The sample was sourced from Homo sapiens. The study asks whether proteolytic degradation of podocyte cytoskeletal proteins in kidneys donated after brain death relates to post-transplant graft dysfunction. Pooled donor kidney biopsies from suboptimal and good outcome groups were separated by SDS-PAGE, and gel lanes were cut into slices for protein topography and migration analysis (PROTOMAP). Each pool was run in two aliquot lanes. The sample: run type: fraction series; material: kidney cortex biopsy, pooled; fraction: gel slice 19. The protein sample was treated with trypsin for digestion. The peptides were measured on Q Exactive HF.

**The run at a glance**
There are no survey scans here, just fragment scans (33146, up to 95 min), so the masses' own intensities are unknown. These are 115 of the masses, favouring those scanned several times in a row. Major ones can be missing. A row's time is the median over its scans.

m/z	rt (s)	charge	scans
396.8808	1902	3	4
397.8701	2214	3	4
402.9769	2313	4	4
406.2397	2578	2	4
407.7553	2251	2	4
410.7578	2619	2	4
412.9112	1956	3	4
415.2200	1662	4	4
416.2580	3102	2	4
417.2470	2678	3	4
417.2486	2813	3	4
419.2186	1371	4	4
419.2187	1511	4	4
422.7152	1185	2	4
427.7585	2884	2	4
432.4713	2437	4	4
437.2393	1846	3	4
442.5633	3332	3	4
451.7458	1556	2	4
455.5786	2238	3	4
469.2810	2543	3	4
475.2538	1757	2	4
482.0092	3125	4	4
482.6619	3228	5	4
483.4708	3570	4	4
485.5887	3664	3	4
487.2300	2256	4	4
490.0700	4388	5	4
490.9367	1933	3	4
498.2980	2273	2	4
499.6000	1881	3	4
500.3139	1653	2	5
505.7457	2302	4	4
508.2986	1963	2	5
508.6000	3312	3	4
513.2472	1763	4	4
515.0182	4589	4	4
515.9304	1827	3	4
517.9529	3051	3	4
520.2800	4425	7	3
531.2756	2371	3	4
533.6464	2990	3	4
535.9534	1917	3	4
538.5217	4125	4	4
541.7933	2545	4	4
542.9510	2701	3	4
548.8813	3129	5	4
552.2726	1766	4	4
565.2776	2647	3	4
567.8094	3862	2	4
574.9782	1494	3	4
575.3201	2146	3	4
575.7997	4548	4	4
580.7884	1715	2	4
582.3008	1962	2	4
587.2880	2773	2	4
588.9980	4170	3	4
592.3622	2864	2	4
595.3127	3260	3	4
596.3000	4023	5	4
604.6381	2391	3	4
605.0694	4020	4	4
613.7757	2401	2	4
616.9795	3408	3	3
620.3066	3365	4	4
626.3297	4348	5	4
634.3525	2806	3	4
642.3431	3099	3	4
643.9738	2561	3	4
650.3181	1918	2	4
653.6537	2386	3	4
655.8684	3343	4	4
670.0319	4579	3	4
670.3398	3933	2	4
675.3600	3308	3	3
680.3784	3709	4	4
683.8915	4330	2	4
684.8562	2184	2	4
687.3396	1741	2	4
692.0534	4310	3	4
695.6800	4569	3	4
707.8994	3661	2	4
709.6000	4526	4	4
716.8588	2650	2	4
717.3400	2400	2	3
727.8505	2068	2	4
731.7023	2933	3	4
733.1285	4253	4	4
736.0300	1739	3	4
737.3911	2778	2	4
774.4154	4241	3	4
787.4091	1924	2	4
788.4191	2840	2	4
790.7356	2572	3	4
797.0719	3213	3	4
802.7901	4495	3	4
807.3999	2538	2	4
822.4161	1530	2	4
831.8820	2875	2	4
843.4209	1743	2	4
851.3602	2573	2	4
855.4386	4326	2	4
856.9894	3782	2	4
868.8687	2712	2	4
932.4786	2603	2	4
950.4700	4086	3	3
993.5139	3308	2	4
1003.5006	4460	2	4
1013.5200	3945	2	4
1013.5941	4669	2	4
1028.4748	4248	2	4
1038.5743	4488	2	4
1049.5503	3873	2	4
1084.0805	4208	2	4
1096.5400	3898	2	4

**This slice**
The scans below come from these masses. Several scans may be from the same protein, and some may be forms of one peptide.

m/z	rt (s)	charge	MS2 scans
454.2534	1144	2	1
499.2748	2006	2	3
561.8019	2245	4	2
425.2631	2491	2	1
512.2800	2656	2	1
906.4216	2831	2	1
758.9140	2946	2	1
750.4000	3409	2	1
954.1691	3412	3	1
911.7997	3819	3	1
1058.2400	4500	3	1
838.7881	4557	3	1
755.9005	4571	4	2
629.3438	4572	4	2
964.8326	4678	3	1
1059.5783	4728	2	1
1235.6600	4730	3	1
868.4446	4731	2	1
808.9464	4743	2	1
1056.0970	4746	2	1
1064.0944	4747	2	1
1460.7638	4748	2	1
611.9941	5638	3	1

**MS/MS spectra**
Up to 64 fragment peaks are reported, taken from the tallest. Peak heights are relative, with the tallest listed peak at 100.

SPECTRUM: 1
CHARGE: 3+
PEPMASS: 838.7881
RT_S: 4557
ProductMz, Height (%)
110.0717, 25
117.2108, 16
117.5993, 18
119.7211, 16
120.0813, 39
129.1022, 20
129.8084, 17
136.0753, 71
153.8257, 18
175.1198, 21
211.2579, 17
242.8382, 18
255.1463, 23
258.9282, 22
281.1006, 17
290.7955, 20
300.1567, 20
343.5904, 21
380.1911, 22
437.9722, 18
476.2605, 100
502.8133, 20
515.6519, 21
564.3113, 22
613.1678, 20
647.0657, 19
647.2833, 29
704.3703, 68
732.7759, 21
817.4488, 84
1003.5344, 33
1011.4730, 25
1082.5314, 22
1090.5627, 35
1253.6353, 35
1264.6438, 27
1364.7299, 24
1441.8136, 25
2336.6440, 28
Call: LALHELKNLTQYSWLLDGFPR
Confidence in the match: 90%
Protein: GTP:AMP phosphotransferase AK3, mitochondrial (AK3, Q9UIJ7)
Peaks accounted for:
mz,ion
110.0717,imm. H
120.0813,imm. F
136.0753,imm. Y
175.1198,y1
255.1463,y2-NH3
380.1911,internal LHE
476.2605,y4
564.3113,b5
704.3703,y6
817.4488,y7
1003.5344,y8
1090.5627,y9
1253.6353,y10

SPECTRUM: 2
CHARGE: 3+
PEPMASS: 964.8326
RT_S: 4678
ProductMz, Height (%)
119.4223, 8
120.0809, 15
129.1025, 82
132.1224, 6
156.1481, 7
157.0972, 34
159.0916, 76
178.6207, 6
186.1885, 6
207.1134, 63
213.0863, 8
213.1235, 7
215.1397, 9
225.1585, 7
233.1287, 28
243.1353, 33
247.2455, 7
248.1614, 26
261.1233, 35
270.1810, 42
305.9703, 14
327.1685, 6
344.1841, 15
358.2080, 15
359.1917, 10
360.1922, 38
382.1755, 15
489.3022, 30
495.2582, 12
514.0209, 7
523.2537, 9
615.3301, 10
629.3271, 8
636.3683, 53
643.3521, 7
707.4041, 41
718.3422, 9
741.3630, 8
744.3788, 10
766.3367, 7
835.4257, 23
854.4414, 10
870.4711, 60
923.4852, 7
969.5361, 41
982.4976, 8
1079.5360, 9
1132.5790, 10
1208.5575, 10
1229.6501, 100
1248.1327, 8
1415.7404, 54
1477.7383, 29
Call: GVLETFSGTETNKIWPYVYAFLQTK
Confidence in the match: 90%
Protein: GTP:AMP phosphotransferase AK3, mitochondrial (AK3, Q9UIJ7)
Peaks accounted for:
mz,ion
120.0809,imm. F
129.1025,a2
157.0972,b2
159.0916,imm. W
215.1397,internal LE-CO
233.1287,internal PY-CO
243.1353,internal LE
248.1614,y2
261.1233,internal PY
270.1810,b3
358.2080,y3-H2O
359.1917,y3-NH3
360.1922,internal PYV
382.1755,internal YAF
489.3022,y4
495.2582,internal YAFL
523.2537,internal PYVY
615.3301,y10(2+)
629.3271,b6-H2O
636.3683,y5
707.4041,y6
741.3630,internal PYVYAF
870.4711,y7
969.5361,y8
1229.6501,y10
1415.7404,y11
1477.7383,b14

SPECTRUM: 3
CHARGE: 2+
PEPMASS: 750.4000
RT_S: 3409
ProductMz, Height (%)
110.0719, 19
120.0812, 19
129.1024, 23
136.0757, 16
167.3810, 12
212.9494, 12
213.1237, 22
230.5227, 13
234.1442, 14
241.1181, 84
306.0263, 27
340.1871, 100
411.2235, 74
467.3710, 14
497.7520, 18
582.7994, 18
Call: [Delta:H(2)C(2)]-VDVAVNC[Carbamidomethyl]AGIAVASK
Confidence in the match: 40%
Protein: 3-hydroxyacyl-CoA dehydrogenase type-2 (HSD17B10, Q99714), if the peptide is right
Peaks accounted for:
mz,ion
129.1024,y1-H2O
213.1237,a2
234.1442,y2
241.1181,b2
340.1871,b3
411.2235,b4

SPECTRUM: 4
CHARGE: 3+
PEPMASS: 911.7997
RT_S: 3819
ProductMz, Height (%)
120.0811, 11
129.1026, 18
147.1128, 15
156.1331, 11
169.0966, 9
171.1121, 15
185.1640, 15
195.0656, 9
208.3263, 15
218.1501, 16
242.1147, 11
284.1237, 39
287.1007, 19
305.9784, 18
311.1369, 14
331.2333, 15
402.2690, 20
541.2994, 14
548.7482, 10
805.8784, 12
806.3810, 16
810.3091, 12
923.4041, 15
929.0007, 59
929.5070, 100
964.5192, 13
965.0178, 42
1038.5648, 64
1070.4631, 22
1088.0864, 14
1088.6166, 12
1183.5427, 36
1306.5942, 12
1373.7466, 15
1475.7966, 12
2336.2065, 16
Call: LGNNC[Carbamidomethyl]VFAPADVTSEKDVQ[Deamidated]TALALAK
Confidence in the match: 65%
Protein: 3-hydroxyacyl-CoA dehydrogenase type-2 (HSD17B10, Q99714), if the peptide is right
Peaks accounted for:
mz,ion
120.0811,imm. F
129.1026,y1-H2O
147.1128,y1
169.0966,internal AP
171.1121,b2
218.1501,y2
284.1237,internal PAD
331.2333,y3
402.2690,y4
929.5070,y18(2+)
965.0178,y19(2+)
1038.5648,y20(2+)
1088.0864,y21(2+)
1475.7966,y14

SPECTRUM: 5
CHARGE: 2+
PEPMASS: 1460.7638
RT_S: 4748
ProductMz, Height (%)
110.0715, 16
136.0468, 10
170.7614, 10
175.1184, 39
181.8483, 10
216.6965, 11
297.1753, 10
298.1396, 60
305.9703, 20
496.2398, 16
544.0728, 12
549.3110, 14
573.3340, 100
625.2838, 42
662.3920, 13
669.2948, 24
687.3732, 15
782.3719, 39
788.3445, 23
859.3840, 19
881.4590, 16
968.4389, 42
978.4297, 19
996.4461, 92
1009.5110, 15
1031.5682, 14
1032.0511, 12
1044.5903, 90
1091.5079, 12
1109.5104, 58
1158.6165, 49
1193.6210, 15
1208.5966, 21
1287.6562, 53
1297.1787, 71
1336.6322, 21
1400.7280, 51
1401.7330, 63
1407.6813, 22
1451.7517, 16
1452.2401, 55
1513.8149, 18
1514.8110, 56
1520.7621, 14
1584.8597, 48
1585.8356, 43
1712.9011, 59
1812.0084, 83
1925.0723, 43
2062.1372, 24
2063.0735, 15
Call: [Acetyl]-LGDPAEYAHLVQAIIENPFLNGEVIR
Confidence in the match: 85%
Protein: 3-hydroxyacyl-CoA dehydrogenase type-2 (HSD17B10, Q99714)
Peaks accounted for:
mz,ion
110.0715,imm. H
175.1184,y1
298.1396,internal PAE
496.2398,b5
573.3340,y5
625.2838,b6
669.2948,internal PAEYAH
687.3732,y6
788.3445,b7
859.3840,b8
968.4389,a9
978.4297,b9-H2O
996.4461,b9
1031.5682,y18(2+)
1044.5903,y9
1091.5079,b10-H2O
1109.5104,b10
1158.6165,y10
1208.5966,b11
1287.6562,y11
1297.1787,y23(2+)
1336.6322,b12
1400.7280,y12
1401.7330,y12 M+1
1407.6813,b13
1451.7517,parent-H2O(2+)
1452.2401,parent-NH3(2+)
1513.8149,y13
1520.7621,b14
1584.8597,y14
1712.9011,y15
1812.0084,y16
1925.0723,y17
2062.1372,y18

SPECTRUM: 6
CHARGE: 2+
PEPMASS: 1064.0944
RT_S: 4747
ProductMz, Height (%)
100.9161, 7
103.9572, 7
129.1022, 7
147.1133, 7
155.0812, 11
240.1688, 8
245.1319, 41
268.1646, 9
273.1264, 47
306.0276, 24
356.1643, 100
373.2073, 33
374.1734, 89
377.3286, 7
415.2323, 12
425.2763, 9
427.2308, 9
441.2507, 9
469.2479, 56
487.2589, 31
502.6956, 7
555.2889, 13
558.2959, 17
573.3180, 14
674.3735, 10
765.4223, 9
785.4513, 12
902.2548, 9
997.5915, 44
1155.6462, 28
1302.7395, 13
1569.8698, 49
Call: [Delta:H(2)C(2)]-VM[Oxidation]TIAPGLFGTPLLTSLPEK
Confidence in the match: 90%
Protein: 3-hydroxyacyl-CoA dehydrogenase type-2 (HSD17B10, Q99714)
Peaks accounted for:
mz,ion
129.1022,y1-H2O
147.1133,y1
155.0812,internal PG
245.1319,a2
268.1646,internal PGL
273.1264,b2
356.1643,b3-H2O
373.2073,y3
374.1734,b3
415.2323,internal PGLF
425.2763,internal TPLL
469.2479,b4-H2O
487.2589,b4
558.2959,b5
573.3180,y5
674.3735,y6
785.4513,y15(2+)
997.5915,y9
1155.6462,y11
1302.7395,y12
1569.8698,y15

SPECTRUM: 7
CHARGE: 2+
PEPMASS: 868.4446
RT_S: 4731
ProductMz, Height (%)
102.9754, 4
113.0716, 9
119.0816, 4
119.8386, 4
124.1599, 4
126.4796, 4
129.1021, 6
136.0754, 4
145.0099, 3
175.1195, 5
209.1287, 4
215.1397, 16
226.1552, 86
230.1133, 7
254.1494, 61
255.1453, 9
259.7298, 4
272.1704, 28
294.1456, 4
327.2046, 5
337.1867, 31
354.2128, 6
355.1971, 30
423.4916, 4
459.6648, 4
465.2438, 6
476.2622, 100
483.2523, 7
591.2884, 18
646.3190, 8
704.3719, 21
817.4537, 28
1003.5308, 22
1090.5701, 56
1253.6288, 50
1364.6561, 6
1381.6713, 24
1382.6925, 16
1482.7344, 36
Against scan 1, this peptide measures about 778.47 Da lighter. Shared peaks include that scan's y1, y4, y6, y7, y8, y9 and y10.
Call: [Delta:H(2)C(2)]-NLTQYSWLLDGFPR
Confidence in the match: 85%
Protein: GTP:AMP phosphotransferase AK3, mitochondrial (AK3, Q9UIJ7)
Peaks accounted for:
mz,ion
113.0716,a1
136.0754,imm. Y
175.1195,y1
215.1397,internal LT
226.1552,a2
230.1133,internal TQ
254.1494,b2
255.1453,y2-NH3
272.1704,y2
327.2046,a3
337.1867,b3-H2O
355.1971,b3
465.2438,b4-H2O
476.2622,y4
483.2523,b4
591.2884,y5
646.3190,b5
704.3719,y6
817.4537,y7
1003.5308,y8
1090.5701,y9
1253.6288,y10
1364.6561,y11-NH3
1381.6713,y11
1482.7344,y12

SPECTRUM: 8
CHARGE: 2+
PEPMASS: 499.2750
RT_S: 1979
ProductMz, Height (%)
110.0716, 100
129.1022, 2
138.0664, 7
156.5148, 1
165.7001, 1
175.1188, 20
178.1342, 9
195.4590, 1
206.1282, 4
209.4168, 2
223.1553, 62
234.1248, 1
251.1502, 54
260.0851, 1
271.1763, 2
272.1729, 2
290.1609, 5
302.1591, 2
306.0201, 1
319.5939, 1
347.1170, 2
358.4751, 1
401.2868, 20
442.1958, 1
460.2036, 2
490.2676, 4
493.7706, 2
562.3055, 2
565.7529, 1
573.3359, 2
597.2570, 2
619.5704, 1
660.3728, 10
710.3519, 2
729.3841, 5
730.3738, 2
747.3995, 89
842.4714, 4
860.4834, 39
Call: HLSSGDLLR
Confidence in the match: 99%
Protein: GTP:AMP phosphotransferase AK3, mitochondrial (AK3, Q9UIJ7)
Peaks accounted for:
mz,ion
110.0716,imm. H
175.1188,y1
223.1553,a2
251.1502,b2
271.1763,y2-NH3
347.1170,internal SSGD
401.2868,y3
490.2676,parent-H2O(2+)
573.3359,y5
597.2570,b6
660.3728,y6
710.3519,b7
729.3841,y7-H2O
730.3738,y7-NH3
747.3995,y7
842.4714,y8-H2O
860.4834,y8

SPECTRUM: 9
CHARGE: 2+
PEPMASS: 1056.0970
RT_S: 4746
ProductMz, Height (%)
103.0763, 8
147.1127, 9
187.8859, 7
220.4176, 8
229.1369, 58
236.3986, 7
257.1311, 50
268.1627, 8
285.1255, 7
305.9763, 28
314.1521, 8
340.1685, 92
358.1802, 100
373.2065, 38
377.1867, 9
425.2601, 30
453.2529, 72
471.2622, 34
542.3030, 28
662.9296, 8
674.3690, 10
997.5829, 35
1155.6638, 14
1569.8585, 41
Call: [Delta:H(2)C(2)]-VMTIAPGLFGTPLLTSLPEK
Confidence in the match: 40%
Protein: 3-hydroxyacyl-CoA dehydrogenase type-2 (HSD17B10, Q99714), if the peptide is right
Peaks accounted for:
mz,ion
147.1127,y1
229.1369,a2
257.1311,b2
268.1627,internal PGL
340.1685,b3-H2O
358.1802,b3
373.2065,y3
453.2529,b4-H2O
471.2622,b4
542.3030,b5
674.3690,y6
997.5829,y9
1155.6638,y11
1569.8585,y15

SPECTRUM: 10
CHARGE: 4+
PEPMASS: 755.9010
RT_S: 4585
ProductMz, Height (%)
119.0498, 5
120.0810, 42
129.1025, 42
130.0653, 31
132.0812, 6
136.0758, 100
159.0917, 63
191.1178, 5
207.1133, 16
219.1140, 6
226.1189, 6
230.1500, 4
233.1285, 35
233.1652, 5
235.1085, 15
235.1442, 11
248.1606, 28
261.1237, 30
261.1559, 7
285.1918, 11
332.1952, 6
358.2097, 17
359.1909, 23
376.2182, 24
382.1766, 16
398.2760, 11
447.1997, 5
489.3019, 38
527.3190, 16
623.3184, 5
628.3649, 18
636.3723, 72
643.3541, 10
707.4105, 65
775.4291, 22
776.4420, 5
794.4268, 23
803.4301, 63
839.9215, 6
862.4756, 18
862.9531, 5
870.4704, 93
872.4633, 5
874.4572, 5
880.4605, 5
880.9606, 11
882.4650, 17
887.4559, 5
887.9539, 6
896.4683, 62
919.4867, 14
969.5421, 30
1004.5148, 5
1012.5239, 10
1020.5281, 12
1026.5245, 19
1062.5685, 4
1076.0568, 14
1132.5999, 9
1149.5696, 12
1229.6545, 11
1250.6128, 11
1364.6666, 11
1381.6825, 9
Relative to scan 2, this peptide measures about 128.10 Da heavier. Shared peaks include scan 2's y2, y4, y5, y6, y7, y8 and y10. Shifted by that mass: scan 2's b2 to 285.1918 (b3 here), b3 to 398.2760 (b4 here).
Call: KGVLETFSGTETNKIWPYVYAFLQTK
Confidence in the match: 99%
Protein: GTP:AMP phosphotransferase AK3, mitochondrial (AK3, Q9UIJ7)
Peaks accounted for:
mz,ion
120.0810,imm. F
129.1025,y1-H2O
136.0758,imm. Y
159.0917,imm. W
191.1178,internal AF-CO
207.1133,internal FS-CO
219.1140,internal AF
230.1500,y2-H2O
233.1285,internal PY-CO
235.1085,internal FS
248.1606,y2
261.1237,internal PY
285.1918,b3
332.1952,internal AFL
358.2097,y3-H2O
359.1909,y3-NH3
376.2182,y3
382.1766,internal YAF
398.2760,b4
447.1997,internal WPY
489.3019,y4
527.3190,b5
628.3649,b6
636.3723,y5
707.4105,y6
775.4291,b7
794.4268,b15-H2O(2+)
803.4301,b15(2+)
862.4756,b8
870.4704,y7
882.4650,b23(3+)
887.4559,b16-H2O(2+)
887.9539,b16-NH3(2+)
896.4683,b16(2+)
919.4867,b9
969.5421,y8
1020.5281,b10
1026.5245,b18(2+)
1076.0568,b19(2+)
1132.5999,y9
1149.5696,b11
1229.6545,y10
1250.6128,b12
1364.6666,b13

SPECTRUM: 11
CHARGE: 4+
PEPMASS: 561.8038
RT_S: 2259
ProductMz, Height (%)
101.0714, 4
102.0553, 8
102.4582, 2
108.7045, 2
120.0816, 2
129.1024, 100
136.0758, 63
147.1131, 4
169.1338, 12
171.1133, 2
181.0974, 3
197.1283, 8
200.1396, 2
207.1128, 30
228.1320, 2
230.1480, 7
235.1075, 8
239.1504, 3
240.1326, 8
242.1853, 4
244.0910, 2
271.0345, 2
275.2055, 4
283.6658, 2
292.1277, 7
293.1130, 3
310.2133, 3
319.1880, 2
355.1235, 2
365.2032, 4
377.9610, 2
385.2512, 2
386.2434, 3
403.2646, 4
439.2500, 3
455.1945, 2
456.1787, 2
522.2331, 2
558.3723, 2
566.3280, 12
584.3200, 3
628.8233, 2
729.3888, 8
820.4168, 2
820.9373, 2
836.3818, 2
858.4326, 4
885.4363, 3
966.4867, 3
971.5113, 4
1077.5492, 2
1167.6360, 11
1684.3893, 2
Call: LKAYEDQTKPVLEYYQKK
Confidence in the match: 99%
Protein: GTP:AMP phosphotransferase AK3, mitochondrial (AK3, Q9UIJ7)
Peaks accounted for:
mz,ion
101.0714,imm. Q
102.0553,imm. E
129.1024,y1-H2O
136.0758,imm. Y
147.1131,y1
242.1853,b2
275.2055,y2
283.6658,y4(2+)
310.2133,internal PVL
365.2032,y5(2+)
385.2512,y3-H2O
386.2434,y3-NH3
403.2646,y3
439.2500,internal PVLE
566.3280,y4
584.3200,y9(2+)
628.8233,b11-NH3(2+)
729.3888,y5
858.4326,y6
966.4867,y15(2+)
971.5113,y7
1077.5492,b9
1167.6360,y9

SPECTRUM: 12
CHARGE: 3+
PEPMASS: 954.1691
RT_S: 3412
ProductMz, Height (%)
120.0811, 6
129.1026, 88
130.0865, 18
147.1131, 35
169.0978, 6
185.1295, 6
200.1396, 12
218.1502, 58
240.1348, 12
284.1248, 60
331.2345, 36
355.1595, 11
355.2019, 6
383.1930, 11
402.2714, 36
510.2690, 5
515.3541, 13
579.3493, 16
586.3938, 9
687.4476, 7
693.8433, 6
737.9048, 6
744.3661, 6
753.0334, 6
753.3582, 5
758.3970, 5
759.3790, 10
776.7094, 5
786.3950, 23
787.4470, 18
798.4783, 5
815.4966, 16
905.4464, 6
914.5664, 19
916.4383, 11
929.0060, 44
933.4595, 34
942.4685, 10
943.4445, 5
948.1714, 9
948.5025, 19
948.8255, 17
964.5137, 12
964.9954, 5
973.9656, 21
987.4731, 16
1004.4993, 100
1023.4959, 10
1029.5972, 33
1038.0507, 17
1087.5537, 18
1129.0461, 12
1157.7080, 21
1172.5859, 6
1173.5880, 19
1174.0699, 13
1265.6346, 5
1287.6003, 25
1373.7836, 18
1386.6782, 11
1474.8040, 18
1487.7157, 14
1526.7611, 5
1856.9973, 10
Call: KLGNNC[Carbamidomethyl]VFAPADVTSEKDVQTALALAK
Confidence in the match: 99%
Protein: 3-hydroxyacyl-CoA dehydrogenase type-2 (HSD17B10, Q99714)
Peaks accounted for:
mz,ion
120.0811,imm. F
129.1026,y1-H2O
130.0865,y1-NH3
147.1131,y1
169.0978,internal AP
185.1295,internal AL
200.1396,y2-H2O
218.1502,y2
240.1348,internal APA
284.1248,internal PAD
331.2345,y3
355.1595,internal APAD
383.1930,internal PADV
402.2714,y4
510.2690,b5-NH3
515.3541,y5
579.3493,y11(2+)
586.3938,y6
687.4476,y7
693.8433,b13(2+)
737.9048,y14(2+)
744.3661,b14(2+)
758.3970,a7
786.3950,b7
787.4470,y15(2+)
798.4783,y8-NH3
815.4966,y8
914.5664,y9
916.4383,b17(2+)
929.0060,y18(2+)
933.4595,b8
948.1714,parent-H2O(3+)
948.5025,parent-NH3(3+)
964.5137,y19(2+)
973.9656,b18(2+)
987.4731,b9-NH3
1004.4993,b9
1023.4959,b19(2+)
1029.5972,y10
1038.0507,y20(2+)
1129.0461,b21-H2O(2+)
1157.7080,y11
1172.5859,b11
1173.5880,b22(2+)
1265.6346,b24(2+)
1287.6003,b12
1373.7836,y13
1386.6782,b13
1474.8040,y14
1487.7157,b14
1856.9973,y18

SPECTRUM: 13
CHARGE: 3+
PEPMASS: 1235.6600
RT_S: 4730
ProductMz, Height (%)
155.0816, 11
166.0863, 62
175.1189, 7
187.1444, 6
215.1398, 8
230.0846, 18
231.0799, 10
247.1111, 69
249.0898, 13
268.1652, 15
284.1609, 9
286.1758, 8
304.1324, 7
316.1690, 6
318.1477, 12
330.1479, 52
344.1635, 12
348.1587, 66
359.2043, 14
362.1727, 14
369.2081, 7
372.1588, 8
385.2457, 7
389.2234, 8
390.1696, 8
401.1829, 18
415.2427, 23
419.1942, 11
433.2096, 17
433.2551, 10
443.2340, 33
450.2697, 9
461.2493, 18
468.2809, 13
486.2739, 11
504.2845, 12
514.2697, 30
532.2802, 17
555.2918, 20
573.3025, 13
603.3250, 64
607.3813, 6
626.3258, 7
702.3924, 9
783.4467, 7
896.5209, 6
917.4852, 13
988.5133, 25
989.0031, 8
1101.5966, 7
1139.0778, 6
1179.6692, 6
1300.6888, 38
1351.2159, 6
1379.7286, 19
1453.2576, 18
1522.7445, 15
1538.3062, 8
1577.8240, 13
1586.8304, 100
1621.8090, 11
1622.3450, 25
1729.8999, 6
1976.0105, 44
Call: VM[Oxidation]TIAPGLFGTPLLTSLPEKVC[Carbamidomethyl]NFLASQVPFPSR isolated at M+1
Confidence in the match: 99%
Protein: 3-hydroxyacyl-CoA dehydrogenase type-2 (HSD17B10, Q99714)
Peaks accounted for:
mz,ion
155.0816,internal PG
175.1189,y1
187.1444,internal TI-CO
215.1398,internal TI
231.0799,internal M[Oxidation]T-H2O
247.1111,b2
249.0898,internal M[Oxidation]T
268.1652,internal PGL
284.1609,b3-CH4SO
286.1758,internal TIA
330.1479,b3-H2O
344.1635,internal M[Oxidation]TI-H2O
348.1587,b3
359.2043,y3
362.1727,internal M[Oxidation]TI
433.2096,internal M[Oxidation]TIA
443.2340,b4-H2O
461.2493,b4
468.2809,b5-CH4SO
504.2845,a5
514.2697,b5-H2O
532.2802,b5
573.3025,internal PGLFGT
603.3250,y5
702.3924,y6
917.4852,y8
988.5133,y9
1101.5966,y10
1139.0778,y20(2+)
1300.6888,y23(2+)
1351.2159,y24(2+)
1379.7286,y25(2+)
1453.2576,y26(2+)
1522.7445,y13
1538.3062,y28(2+)
1577.8240,y29-H2O(2+)
1586.8304,y29(2+)
1621.8090,y14
1622.3450,y30(2+)
1976.0105,y17

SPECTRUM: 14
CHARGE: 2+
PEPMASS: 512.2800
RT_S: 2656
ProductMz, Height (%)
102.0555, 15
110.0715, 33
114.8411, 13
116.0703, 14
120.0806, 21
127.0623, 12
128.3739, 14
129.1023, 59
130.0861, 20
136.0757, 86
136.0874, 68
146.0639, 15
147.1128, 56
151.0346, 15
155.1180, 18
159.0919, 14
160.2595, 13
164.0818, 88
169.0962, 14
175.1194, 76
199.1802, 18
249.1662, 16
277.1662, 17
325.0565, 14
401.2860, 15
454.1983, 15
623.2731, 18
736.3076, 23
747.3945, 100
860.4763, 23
Compared with scan 8, this peptide measures about 26.01 Da heavier. Recurring here: that scan's y1, y3, y7 and y8. Shifted by that mass: that scan's b2 to 277.1662, b6 to 623.2731.
Call: [Delta:H(2)C(2)]-HLSSGDLLR
Confidence in the match: 85%
Protein: GTP:AMP phosphotransferase AK3, mitochondrial (AK3, Q9UIJ7)
Peaks accounted for:
mz,ion
110.0715,imm. H
136.0874,a1
164.0818,b1
175.1194,y1
249.1662,a2
277.1662,b2
401.2860,y3
623.2731,b6
747.3945,y7
860.4763,y8

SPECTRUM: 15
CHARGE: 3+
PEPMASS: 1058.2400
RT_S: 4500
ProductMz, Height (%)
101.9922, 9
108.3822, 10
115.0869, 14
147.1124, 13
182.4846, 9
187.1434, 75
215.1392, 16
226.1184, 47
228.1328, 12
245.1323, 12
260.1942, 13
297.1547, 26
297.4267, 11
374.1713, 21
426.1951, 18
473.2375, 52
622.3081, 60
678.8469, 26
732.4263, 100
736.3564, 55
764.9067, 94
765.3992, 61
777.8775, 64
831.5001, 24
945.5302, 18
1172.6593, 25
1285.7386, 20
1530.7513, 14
Call: TLPQAEALDRAYQIDTVINLNVPFEVIK isolated at M+2
Confidence in the match: 70%
Other possibilities: TLPQAEALDRAYQ[Deamidated]IDTVINLNVPFEVIK isolated at M+1 10%; TLPQ[Deamidated]AEALDRAYQIDTVINLNVPFEVIK isolated at M+1 10%
Protein: GTP:AMP phosphotransferase AK3, mitochondrial (AK3, Q9UIJ7)
Peaks accounted for (top candidate):
mz,ion
147.1124,y1
187.1434,a2
215.1392,b2
260.1942,y2
297.1547,internal PQA
374.1713,internal PFE
426.1951,internal PQAE
473.2375,internal VPFE
622.3081,b6-H2O
732.4263,y6
831.5001,y7
945.5302,y8
1172.6593,y10
1285.7386,y11

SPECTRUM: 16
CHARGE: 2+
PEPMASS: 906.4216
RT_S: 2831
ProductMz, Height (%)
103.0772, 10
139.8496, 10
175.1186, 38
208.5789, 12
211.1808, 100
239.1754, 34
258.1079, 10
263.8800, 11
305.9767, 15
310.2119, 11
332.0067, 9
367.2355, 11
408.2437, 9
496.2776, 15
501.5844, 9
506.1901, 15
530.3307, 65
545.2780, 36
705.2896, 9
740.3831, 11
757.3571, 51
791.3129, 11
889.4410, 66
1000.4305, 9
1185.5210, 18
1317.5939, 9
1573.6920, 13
Call: [Delta:H(2)C(2)]-LVAGEMGQNEPDQGGQR
Confidence in the match: 90%
Protein: 3-hydroxyacyl-CoA dehydrogenase type-2 (HSD17B10, Q99714)
Peaks accounted for:
mz,ion
175.1186,y1
211.1808,a2
239.1754,b2
258.1079,internal AGE
310.2119,b3
367.2355,b4
496.2776,b5
545.2780,y5
757.3571,y7
1185.5210,y11

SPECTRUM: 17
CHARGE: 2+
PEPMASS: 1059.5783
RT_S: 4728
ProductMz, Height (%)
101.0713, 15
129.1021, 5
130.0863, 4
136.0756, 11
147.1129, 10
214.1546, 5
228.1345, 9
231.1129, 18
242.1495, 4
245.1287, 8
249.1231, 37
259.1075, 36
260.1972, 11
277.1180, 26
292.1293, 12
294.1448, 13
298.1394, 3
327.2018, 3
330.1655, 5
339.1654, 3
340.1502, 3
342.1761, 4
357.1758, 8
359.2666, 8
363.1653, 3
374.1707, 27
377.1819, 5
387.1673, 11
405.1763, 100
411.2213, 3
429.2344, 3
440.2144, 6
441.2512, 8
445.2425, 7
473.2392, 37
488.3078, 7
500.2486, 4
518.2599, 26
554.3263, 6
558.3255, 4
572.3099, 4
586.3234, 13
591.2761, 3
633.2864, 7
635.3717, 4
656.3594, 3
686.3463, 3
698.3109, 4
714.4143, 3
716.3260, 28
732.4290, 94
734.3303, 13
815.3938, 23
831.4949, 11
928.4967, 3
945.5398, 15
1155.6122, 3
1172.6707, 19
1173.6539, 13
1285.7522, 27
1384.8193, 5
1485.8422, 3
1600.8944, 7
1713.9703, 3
Call: [Acetyl]-AYQIDTVINLNVPFEVIK
Confidence in the match: 85%
Protein: GTP:AMP phosphotransferase AK3, mitochondrial (AK3, Q9UIJ7)
Peaks accounted for:
mz,ion
101.0713,imm. Q
129.1021,y1-H2O
130.0863,y1-NH3
136.0756,imm. Y
147.1129,y1
214.1546,internal QI-CO
228.1345,internal IN
242.1495,internal QI
245.1287,internal PF
249.1231,a2
259.1075,b2-H2O
260.1972,y2
277.1180,b2
292.1293,internal YQ
327.2018,internal VIN
330.1655,internal IDT
342.1761,internal NLN
357.1758,internal QID
359.2666,y3
374.1707,internal PFE
377.1819,a3
387.1673,b3-H2O
405.1763,b3
429.2344,internal IDTV
473.2392,internal VPFE
488.3078,y4
500.2486,b4-H2O
518.2599,b4
586.3234,internal PFEVI
633.2864,b5
635.3717,y5
714.4143,y6-H2O
716.3260,b6-H2O
732.4290,y6
734.3303,b6
815.3938,b7-H2O
831.4949,y7
945.5398,y8
1155.6122,b10-H2O
1172.6707,y10
1285.7522,y11
1384.8193,y12
1600.8944,y14
1713.9703,y15

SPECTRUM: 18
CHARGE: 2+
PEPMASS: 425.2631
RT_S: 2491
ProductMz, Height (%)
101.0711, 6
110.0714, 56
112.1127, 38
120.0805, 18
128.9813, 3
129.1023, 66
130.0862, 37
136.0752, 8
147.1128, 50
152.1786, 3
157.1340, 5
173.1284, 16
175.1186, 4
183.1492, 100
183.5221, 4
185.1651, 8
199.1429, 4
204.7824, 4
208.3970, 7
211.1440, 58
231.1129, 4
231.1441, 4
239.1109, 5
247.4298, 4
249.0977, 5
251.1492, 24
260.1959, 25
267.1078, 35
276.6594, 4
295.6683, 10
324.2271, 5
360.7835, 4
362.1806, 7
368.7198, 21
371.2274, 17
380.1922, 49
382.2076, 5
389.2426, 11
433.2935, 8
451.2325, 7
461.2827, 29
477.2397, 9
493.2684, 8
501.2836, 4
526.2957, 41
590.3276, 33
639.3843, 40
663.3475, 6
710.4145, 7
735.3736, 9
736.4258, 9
Call: [Delta:H(2)C(2)]-LALHELK
Confidence in the match: 80%
Protein: GTP:AMP phosphotransferase AK3, mitochondrial (AK3, Q9UIJ7), if the peptide is right
Peaks accounted for:
mz,ion
110.0714,imm. H
112.1127,a1
129.1023,y1-H2O
130.0862,y1-NH3
147.1128,y1
183.1492,a2
211.1440,b2
231.1441,b4(2+)
239.1109,internal HE-CO
249.0977,internal HE-H2O
251.1492,internal LH
260.1959,y2
267.1078,internal HE
295.6683,b5(2+)
324.2271,b3
362.1806,internal LHE-H2O
371.2274,y3-H2O
380.1922,internal LHE
389.2426,y3
433.2935,a4
461.2827,b4
526.2957,y4
590.3276,b5
639.3843,y5
710.4145,y6

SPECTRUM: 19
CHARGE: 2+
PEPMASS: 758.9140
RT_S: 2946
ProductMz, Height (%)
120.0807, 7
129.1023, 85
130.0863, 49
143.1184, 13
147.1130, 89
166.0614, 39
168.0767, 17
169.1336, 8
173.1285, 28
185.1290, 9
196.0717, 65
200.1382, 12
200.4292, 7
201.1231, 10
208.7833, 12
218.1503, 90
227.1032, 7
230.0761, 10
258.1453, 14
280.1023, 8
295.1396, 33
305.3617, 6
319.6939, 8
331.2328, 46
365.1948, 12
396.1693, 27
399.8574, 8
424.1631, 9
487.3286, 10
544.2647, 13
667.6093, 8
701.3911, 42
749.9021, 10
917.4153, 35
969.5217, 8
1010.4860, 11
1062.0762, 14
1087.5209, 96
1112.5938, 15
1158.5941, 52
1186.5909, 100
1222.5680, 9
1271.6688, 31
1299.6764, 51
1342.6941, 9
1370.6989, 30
Call: DNMLRGTEIGVLAK
Confidence in the match: 99%
Protein: GTP:AMP phosphotransferase AK3, mitochondrial (AK3, Q9UIJ7)
Peaks accounted for:
mz,ion
129.1023,y1-H2O
130.0863,y1-NH3
147.1130,y1
185.1290,internal LA
200.1382,y2-H2O
201.1231,y2-NH3
218.1503,y2
230.0761,b2
331.2328,y3
487.3286,y5
544.2647,b10(2+)
701.3911,y13(2+)
749.9021,parent-H2O(2+)
917.4153,b8
1087.5209,b10
1158.5941,a11
1186.5909,b11
1299.6764,b12
1370.6989,b13

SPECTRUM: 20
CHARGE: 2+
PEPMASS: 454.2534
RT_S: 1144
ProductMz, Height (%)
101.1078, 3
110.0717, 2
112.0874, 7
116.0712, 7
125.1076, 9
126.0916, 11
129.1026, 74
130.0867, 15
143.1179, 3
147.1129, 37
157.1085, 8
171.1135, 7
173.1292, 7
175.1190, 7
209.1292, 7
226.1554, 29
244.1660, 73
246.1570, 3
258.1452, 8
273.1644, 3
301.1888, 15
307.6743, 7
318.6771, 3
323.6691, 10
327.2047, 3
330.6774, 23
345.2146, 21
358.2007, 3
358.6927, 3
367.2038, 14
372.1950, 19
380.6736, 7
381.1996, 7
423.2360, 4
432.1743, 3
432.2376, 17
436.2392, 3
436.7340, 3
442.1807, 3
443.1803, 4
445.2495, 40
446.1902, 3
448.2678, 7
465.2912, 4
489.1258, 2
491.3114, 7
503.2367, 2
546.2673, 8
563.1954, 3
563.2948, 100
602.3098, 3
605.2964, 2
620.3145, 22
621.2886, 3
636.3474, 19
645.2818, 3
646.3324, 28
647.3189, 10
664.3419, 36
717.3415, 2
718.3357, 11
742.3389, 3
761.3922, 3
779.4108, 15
Call: RKYDTPK
Confidence in the match: 95%
Protein: Translocon-associated protein subunit beta (SSR2, P43308)
Peaks accounted for:
mz,ion
101.1078,imm. K
112.0874,imm. R-NH3
129.1026,y1-H2O
130.0867,y1-NH3
147.1129,y1
226.1554,y2-H2O
244.1660,y2
323.6691,b5-H2O(2+)
327.2047,y3-H2O
345.2146,y3
372.1950,b6-H2O(2+)
381.1996,b6(2+)
445.2495,parent-H2O(2+)
448.2678,b3
546.2673,b4-NH3
563.2948,b4
605.2964,y5-H2O
636.3474,a5
646.3324,b5-H2O
647.3189,b5-NH3
664.3419,b5
761.3922,b6

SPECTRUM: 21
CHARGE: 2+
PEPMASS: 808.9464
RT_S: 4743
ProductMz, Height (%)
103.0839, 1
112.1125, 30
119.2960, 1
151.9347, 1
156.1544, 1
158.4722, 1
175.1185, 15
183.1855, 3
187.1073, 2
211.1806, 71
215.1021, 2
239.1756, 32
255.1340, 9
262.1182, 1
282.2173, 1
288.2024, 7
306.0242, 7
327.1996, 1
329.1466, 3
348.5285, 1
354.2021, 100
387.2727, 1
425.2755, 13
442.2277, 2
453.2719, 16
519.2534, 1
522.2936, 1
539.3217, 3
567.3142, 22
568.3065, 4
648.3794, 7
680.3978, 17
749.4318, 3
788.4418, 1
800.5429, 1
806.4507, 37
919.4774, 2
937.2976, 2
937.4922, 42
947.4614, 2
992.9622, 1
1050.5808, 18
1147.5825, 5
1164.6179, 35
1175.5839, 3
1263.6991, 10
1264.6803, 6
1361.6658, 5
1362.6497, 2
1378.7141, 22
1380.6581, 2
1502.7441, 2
Call: [Delta:H(2)C(2)]-VLDVNLMGTFNVIR
Confidence in the match: 90%
Protein: 3-hydroxyacyl-CoA dehydrogenase type-2 (HSD17B10, Q99714)
Peaks accounted for:
mz,ion
175.1185,y1
187.1073,internal DV-CO
211.1806,a2
215.1021,internal DV
239.1756,b2
262.1182,internal FN
288.2024,y2
329.1466,internal DVN
354.2021,b3
387.2727,y3
425.2755,a4
442.2277,internal LDVN
453.2719,b4
539.3217,a5
567.3142,b5
648.3794,y5
680.3978,b6
749.4318,y6
788.4418,y7-H2O
806.4507,y7
919.4774,y8-H2O
937.4922,y8
1050.5808,y9
1147.5825,y10-NH3
1164.6179,y10
1263.6991,y11
1378.7141,y12

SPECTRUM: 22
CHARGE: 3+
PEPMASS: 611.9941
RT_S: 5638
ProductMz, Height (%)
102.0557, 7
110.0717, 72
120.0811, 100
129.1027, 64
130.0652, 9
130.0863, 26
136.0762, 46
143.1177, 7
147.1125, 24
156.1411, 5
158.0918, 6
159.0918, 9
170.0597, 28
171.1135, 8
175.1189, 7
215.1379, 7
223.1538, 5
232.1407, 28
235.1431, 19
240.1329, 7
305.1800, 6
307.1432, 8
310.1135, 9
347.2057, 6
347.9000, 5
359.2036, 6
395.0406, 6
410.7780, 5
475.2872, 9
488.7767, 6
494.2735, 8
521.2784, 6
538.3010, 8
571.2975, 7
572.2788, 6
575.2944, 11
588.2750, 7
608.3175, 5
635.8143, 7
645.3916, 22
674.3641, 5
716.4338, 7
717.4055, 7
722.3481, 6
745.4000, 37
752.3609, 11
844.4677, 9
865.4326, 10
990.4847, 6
Call: FGRVDVAVNC[Carbamidomethyl]AGIAVASK
Confidence in the match: 99%
Protein: 3-hydroxyacyl-CoA dehydrogenase type-2 (HSD17B10, Q99714)
Peaks accounted for:
mz,ion
120.0811,imm. F
129.1027,y1-H2O
130.0863,y1-NH3
147.1125,y1
305.1800,y3
475.2872,y5
575.2944,b5
645.3916,y7
674.3641,b6
716.4338,y8
717.4055,a7
745.4000,b7
844.4677,b8

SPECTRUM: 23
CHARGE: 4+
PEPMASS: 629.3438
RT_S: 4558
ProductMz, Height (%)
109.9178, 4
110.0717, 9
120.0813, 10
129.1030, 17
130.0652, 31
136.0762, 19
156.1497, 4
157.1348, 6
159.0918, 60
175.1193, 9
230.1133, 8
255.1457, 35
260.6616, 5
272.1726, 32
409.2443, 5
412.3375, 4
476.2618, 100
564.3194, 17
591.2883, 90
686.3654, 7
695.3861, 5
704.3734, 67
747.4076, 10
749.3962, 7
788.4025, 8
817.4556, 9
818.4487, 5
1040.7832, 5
Same neutral mass as scan 1, in a different charge state and at about the same time. Recurring here: scan 1's b5, y1, y4, y6 and y7.
Call: LALHELKNLTQYSWLLDGFPR
Confidence in the match: 90%
Protein: GTP:AMP phosphotransferase AK3, mitochondrial (AK3, Q9UIJ7)
Peaks accounted for:
mz,ion
110.0717,imm. H
120.0813,imm. F
136.0762,imm. Y
157.1348,a2
159.0918,imm. W
175.1193,y1
230.1133,internal TQ
255.1457,y2-NH3
272.1726,y2
476.2618,y4
564.3194,b5
591.2883,y5
686.3654,y6-H2O
704.3734,y6
747.4076,b13-H2O(2+)
817.4556,y7

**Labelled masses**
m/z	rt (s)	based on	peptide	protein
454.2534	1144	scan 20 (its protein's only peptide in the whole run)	RKYDTPK	SSR2 (rests on one peptide)
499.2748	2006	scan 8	HLSSGDLLR	AK3
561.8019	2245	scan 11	LKAYEDQTKPVLEYYQKK	AK3
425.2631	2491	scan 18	[Delta:H(2)C(2)]-LALHELK (uncertain)	AK3, if the peptide is right
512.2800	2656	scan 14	[Delta:H(2)C(2)]-HLSSGDLLR	AK3
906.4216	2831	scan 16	[Delta:H(2)C(2)]-LVAGEMGQNEPDQGGQR	HSD17B10
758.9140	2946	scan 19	DNMLRGTEIGVLAK	AK3
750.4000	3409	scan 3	[Delta:H(2)C(2)]-VDVAVNC[Carbamidomethyl]AGIAVASK (only a guess)	HSD17B10, if the peptide is right
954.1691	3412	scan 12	KLGNNC[Carbamidomethyl]VFAPADVTSEKDVQTALALAK	HSD17B10
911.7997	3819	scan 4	LGNNC[Carbamidomethyl]VFAPADVTSEKDVQ[Deamidated]TALALAK (uncertain)	HSD17B10, if the peptide is right
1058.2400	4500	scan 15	TLPQAEALDRAYQIDTVINLNVPFEVIK isolated at M+2 (uncertain)	AK3
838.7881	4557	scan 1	LALHELKNLTQYSWLLDGFPR	AK3
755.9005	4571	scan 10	KGVLETFSGTETNKIWPYVYAFLQTK	AK3
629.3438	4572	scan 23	LALHELKNLTQYSWLLDGFPR	AK3
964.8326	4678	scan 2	GVLETFSGTETNKIWPYVYAFLQTK	AK3
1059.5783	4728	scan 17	[Acetyl]-AYQIDTVINLNVPFEVIK	AK3
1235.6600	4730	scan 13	VM[Oxidation]TIAPGLFGTPLLTSLPEKVC[Carbamidomethyl]NFLASQVPFPSR isolated at M+1	HSD17B10
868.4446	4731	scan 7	[Delta:H(2)C(2)]-NLTQYSWLLDGFPR	AK3
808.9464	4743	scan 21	[Delta:H(2)C(2)]-VLDVNLMGTFNVIR	HSD17B10
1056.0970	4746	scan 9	[Delta:H(2)C(2)]-VMTIAPGLFGTPLLTSLPEK (only a guess)	HSD17B10, if the peptide is right
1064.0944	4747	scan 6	[Delta:H(2)C(2)]-VM[Oxidation]TIAPGLFGTPLLTSLPEK	HSD17B10
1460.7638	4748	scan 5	[Acetyl]-LGDPAEYAHLVQAIIENPFLNGEVIR	HSD17B10
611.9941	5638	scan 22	FGRVDVAVNC[Carbamidomethyl]AGIAVASK	HSD17B10

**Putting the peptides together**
- Scans 1, 2, 7, 8, 10, 11, 14, 15, 17, 19 and 23: 9 peptides of GTP:AMP phosphotransferase AK3, mitochondrial (AK3, Q9UIJ7). These scans cover residues 35-57, 74-122 and 173-215 of its 227 residues. Scan 18 may belong here too.
- Scans 5, 6, 12, 13, 16, 21 and 22: 7 peptides of 3-hydroxyacyl-CoA dehydrogenase type-2 (HSD17B10, Q99714). These scans cover residues 53-79, 82-99, 117-147 and 193-252 of its 261 residues. Scans 3, 4 and 9 may belong here too.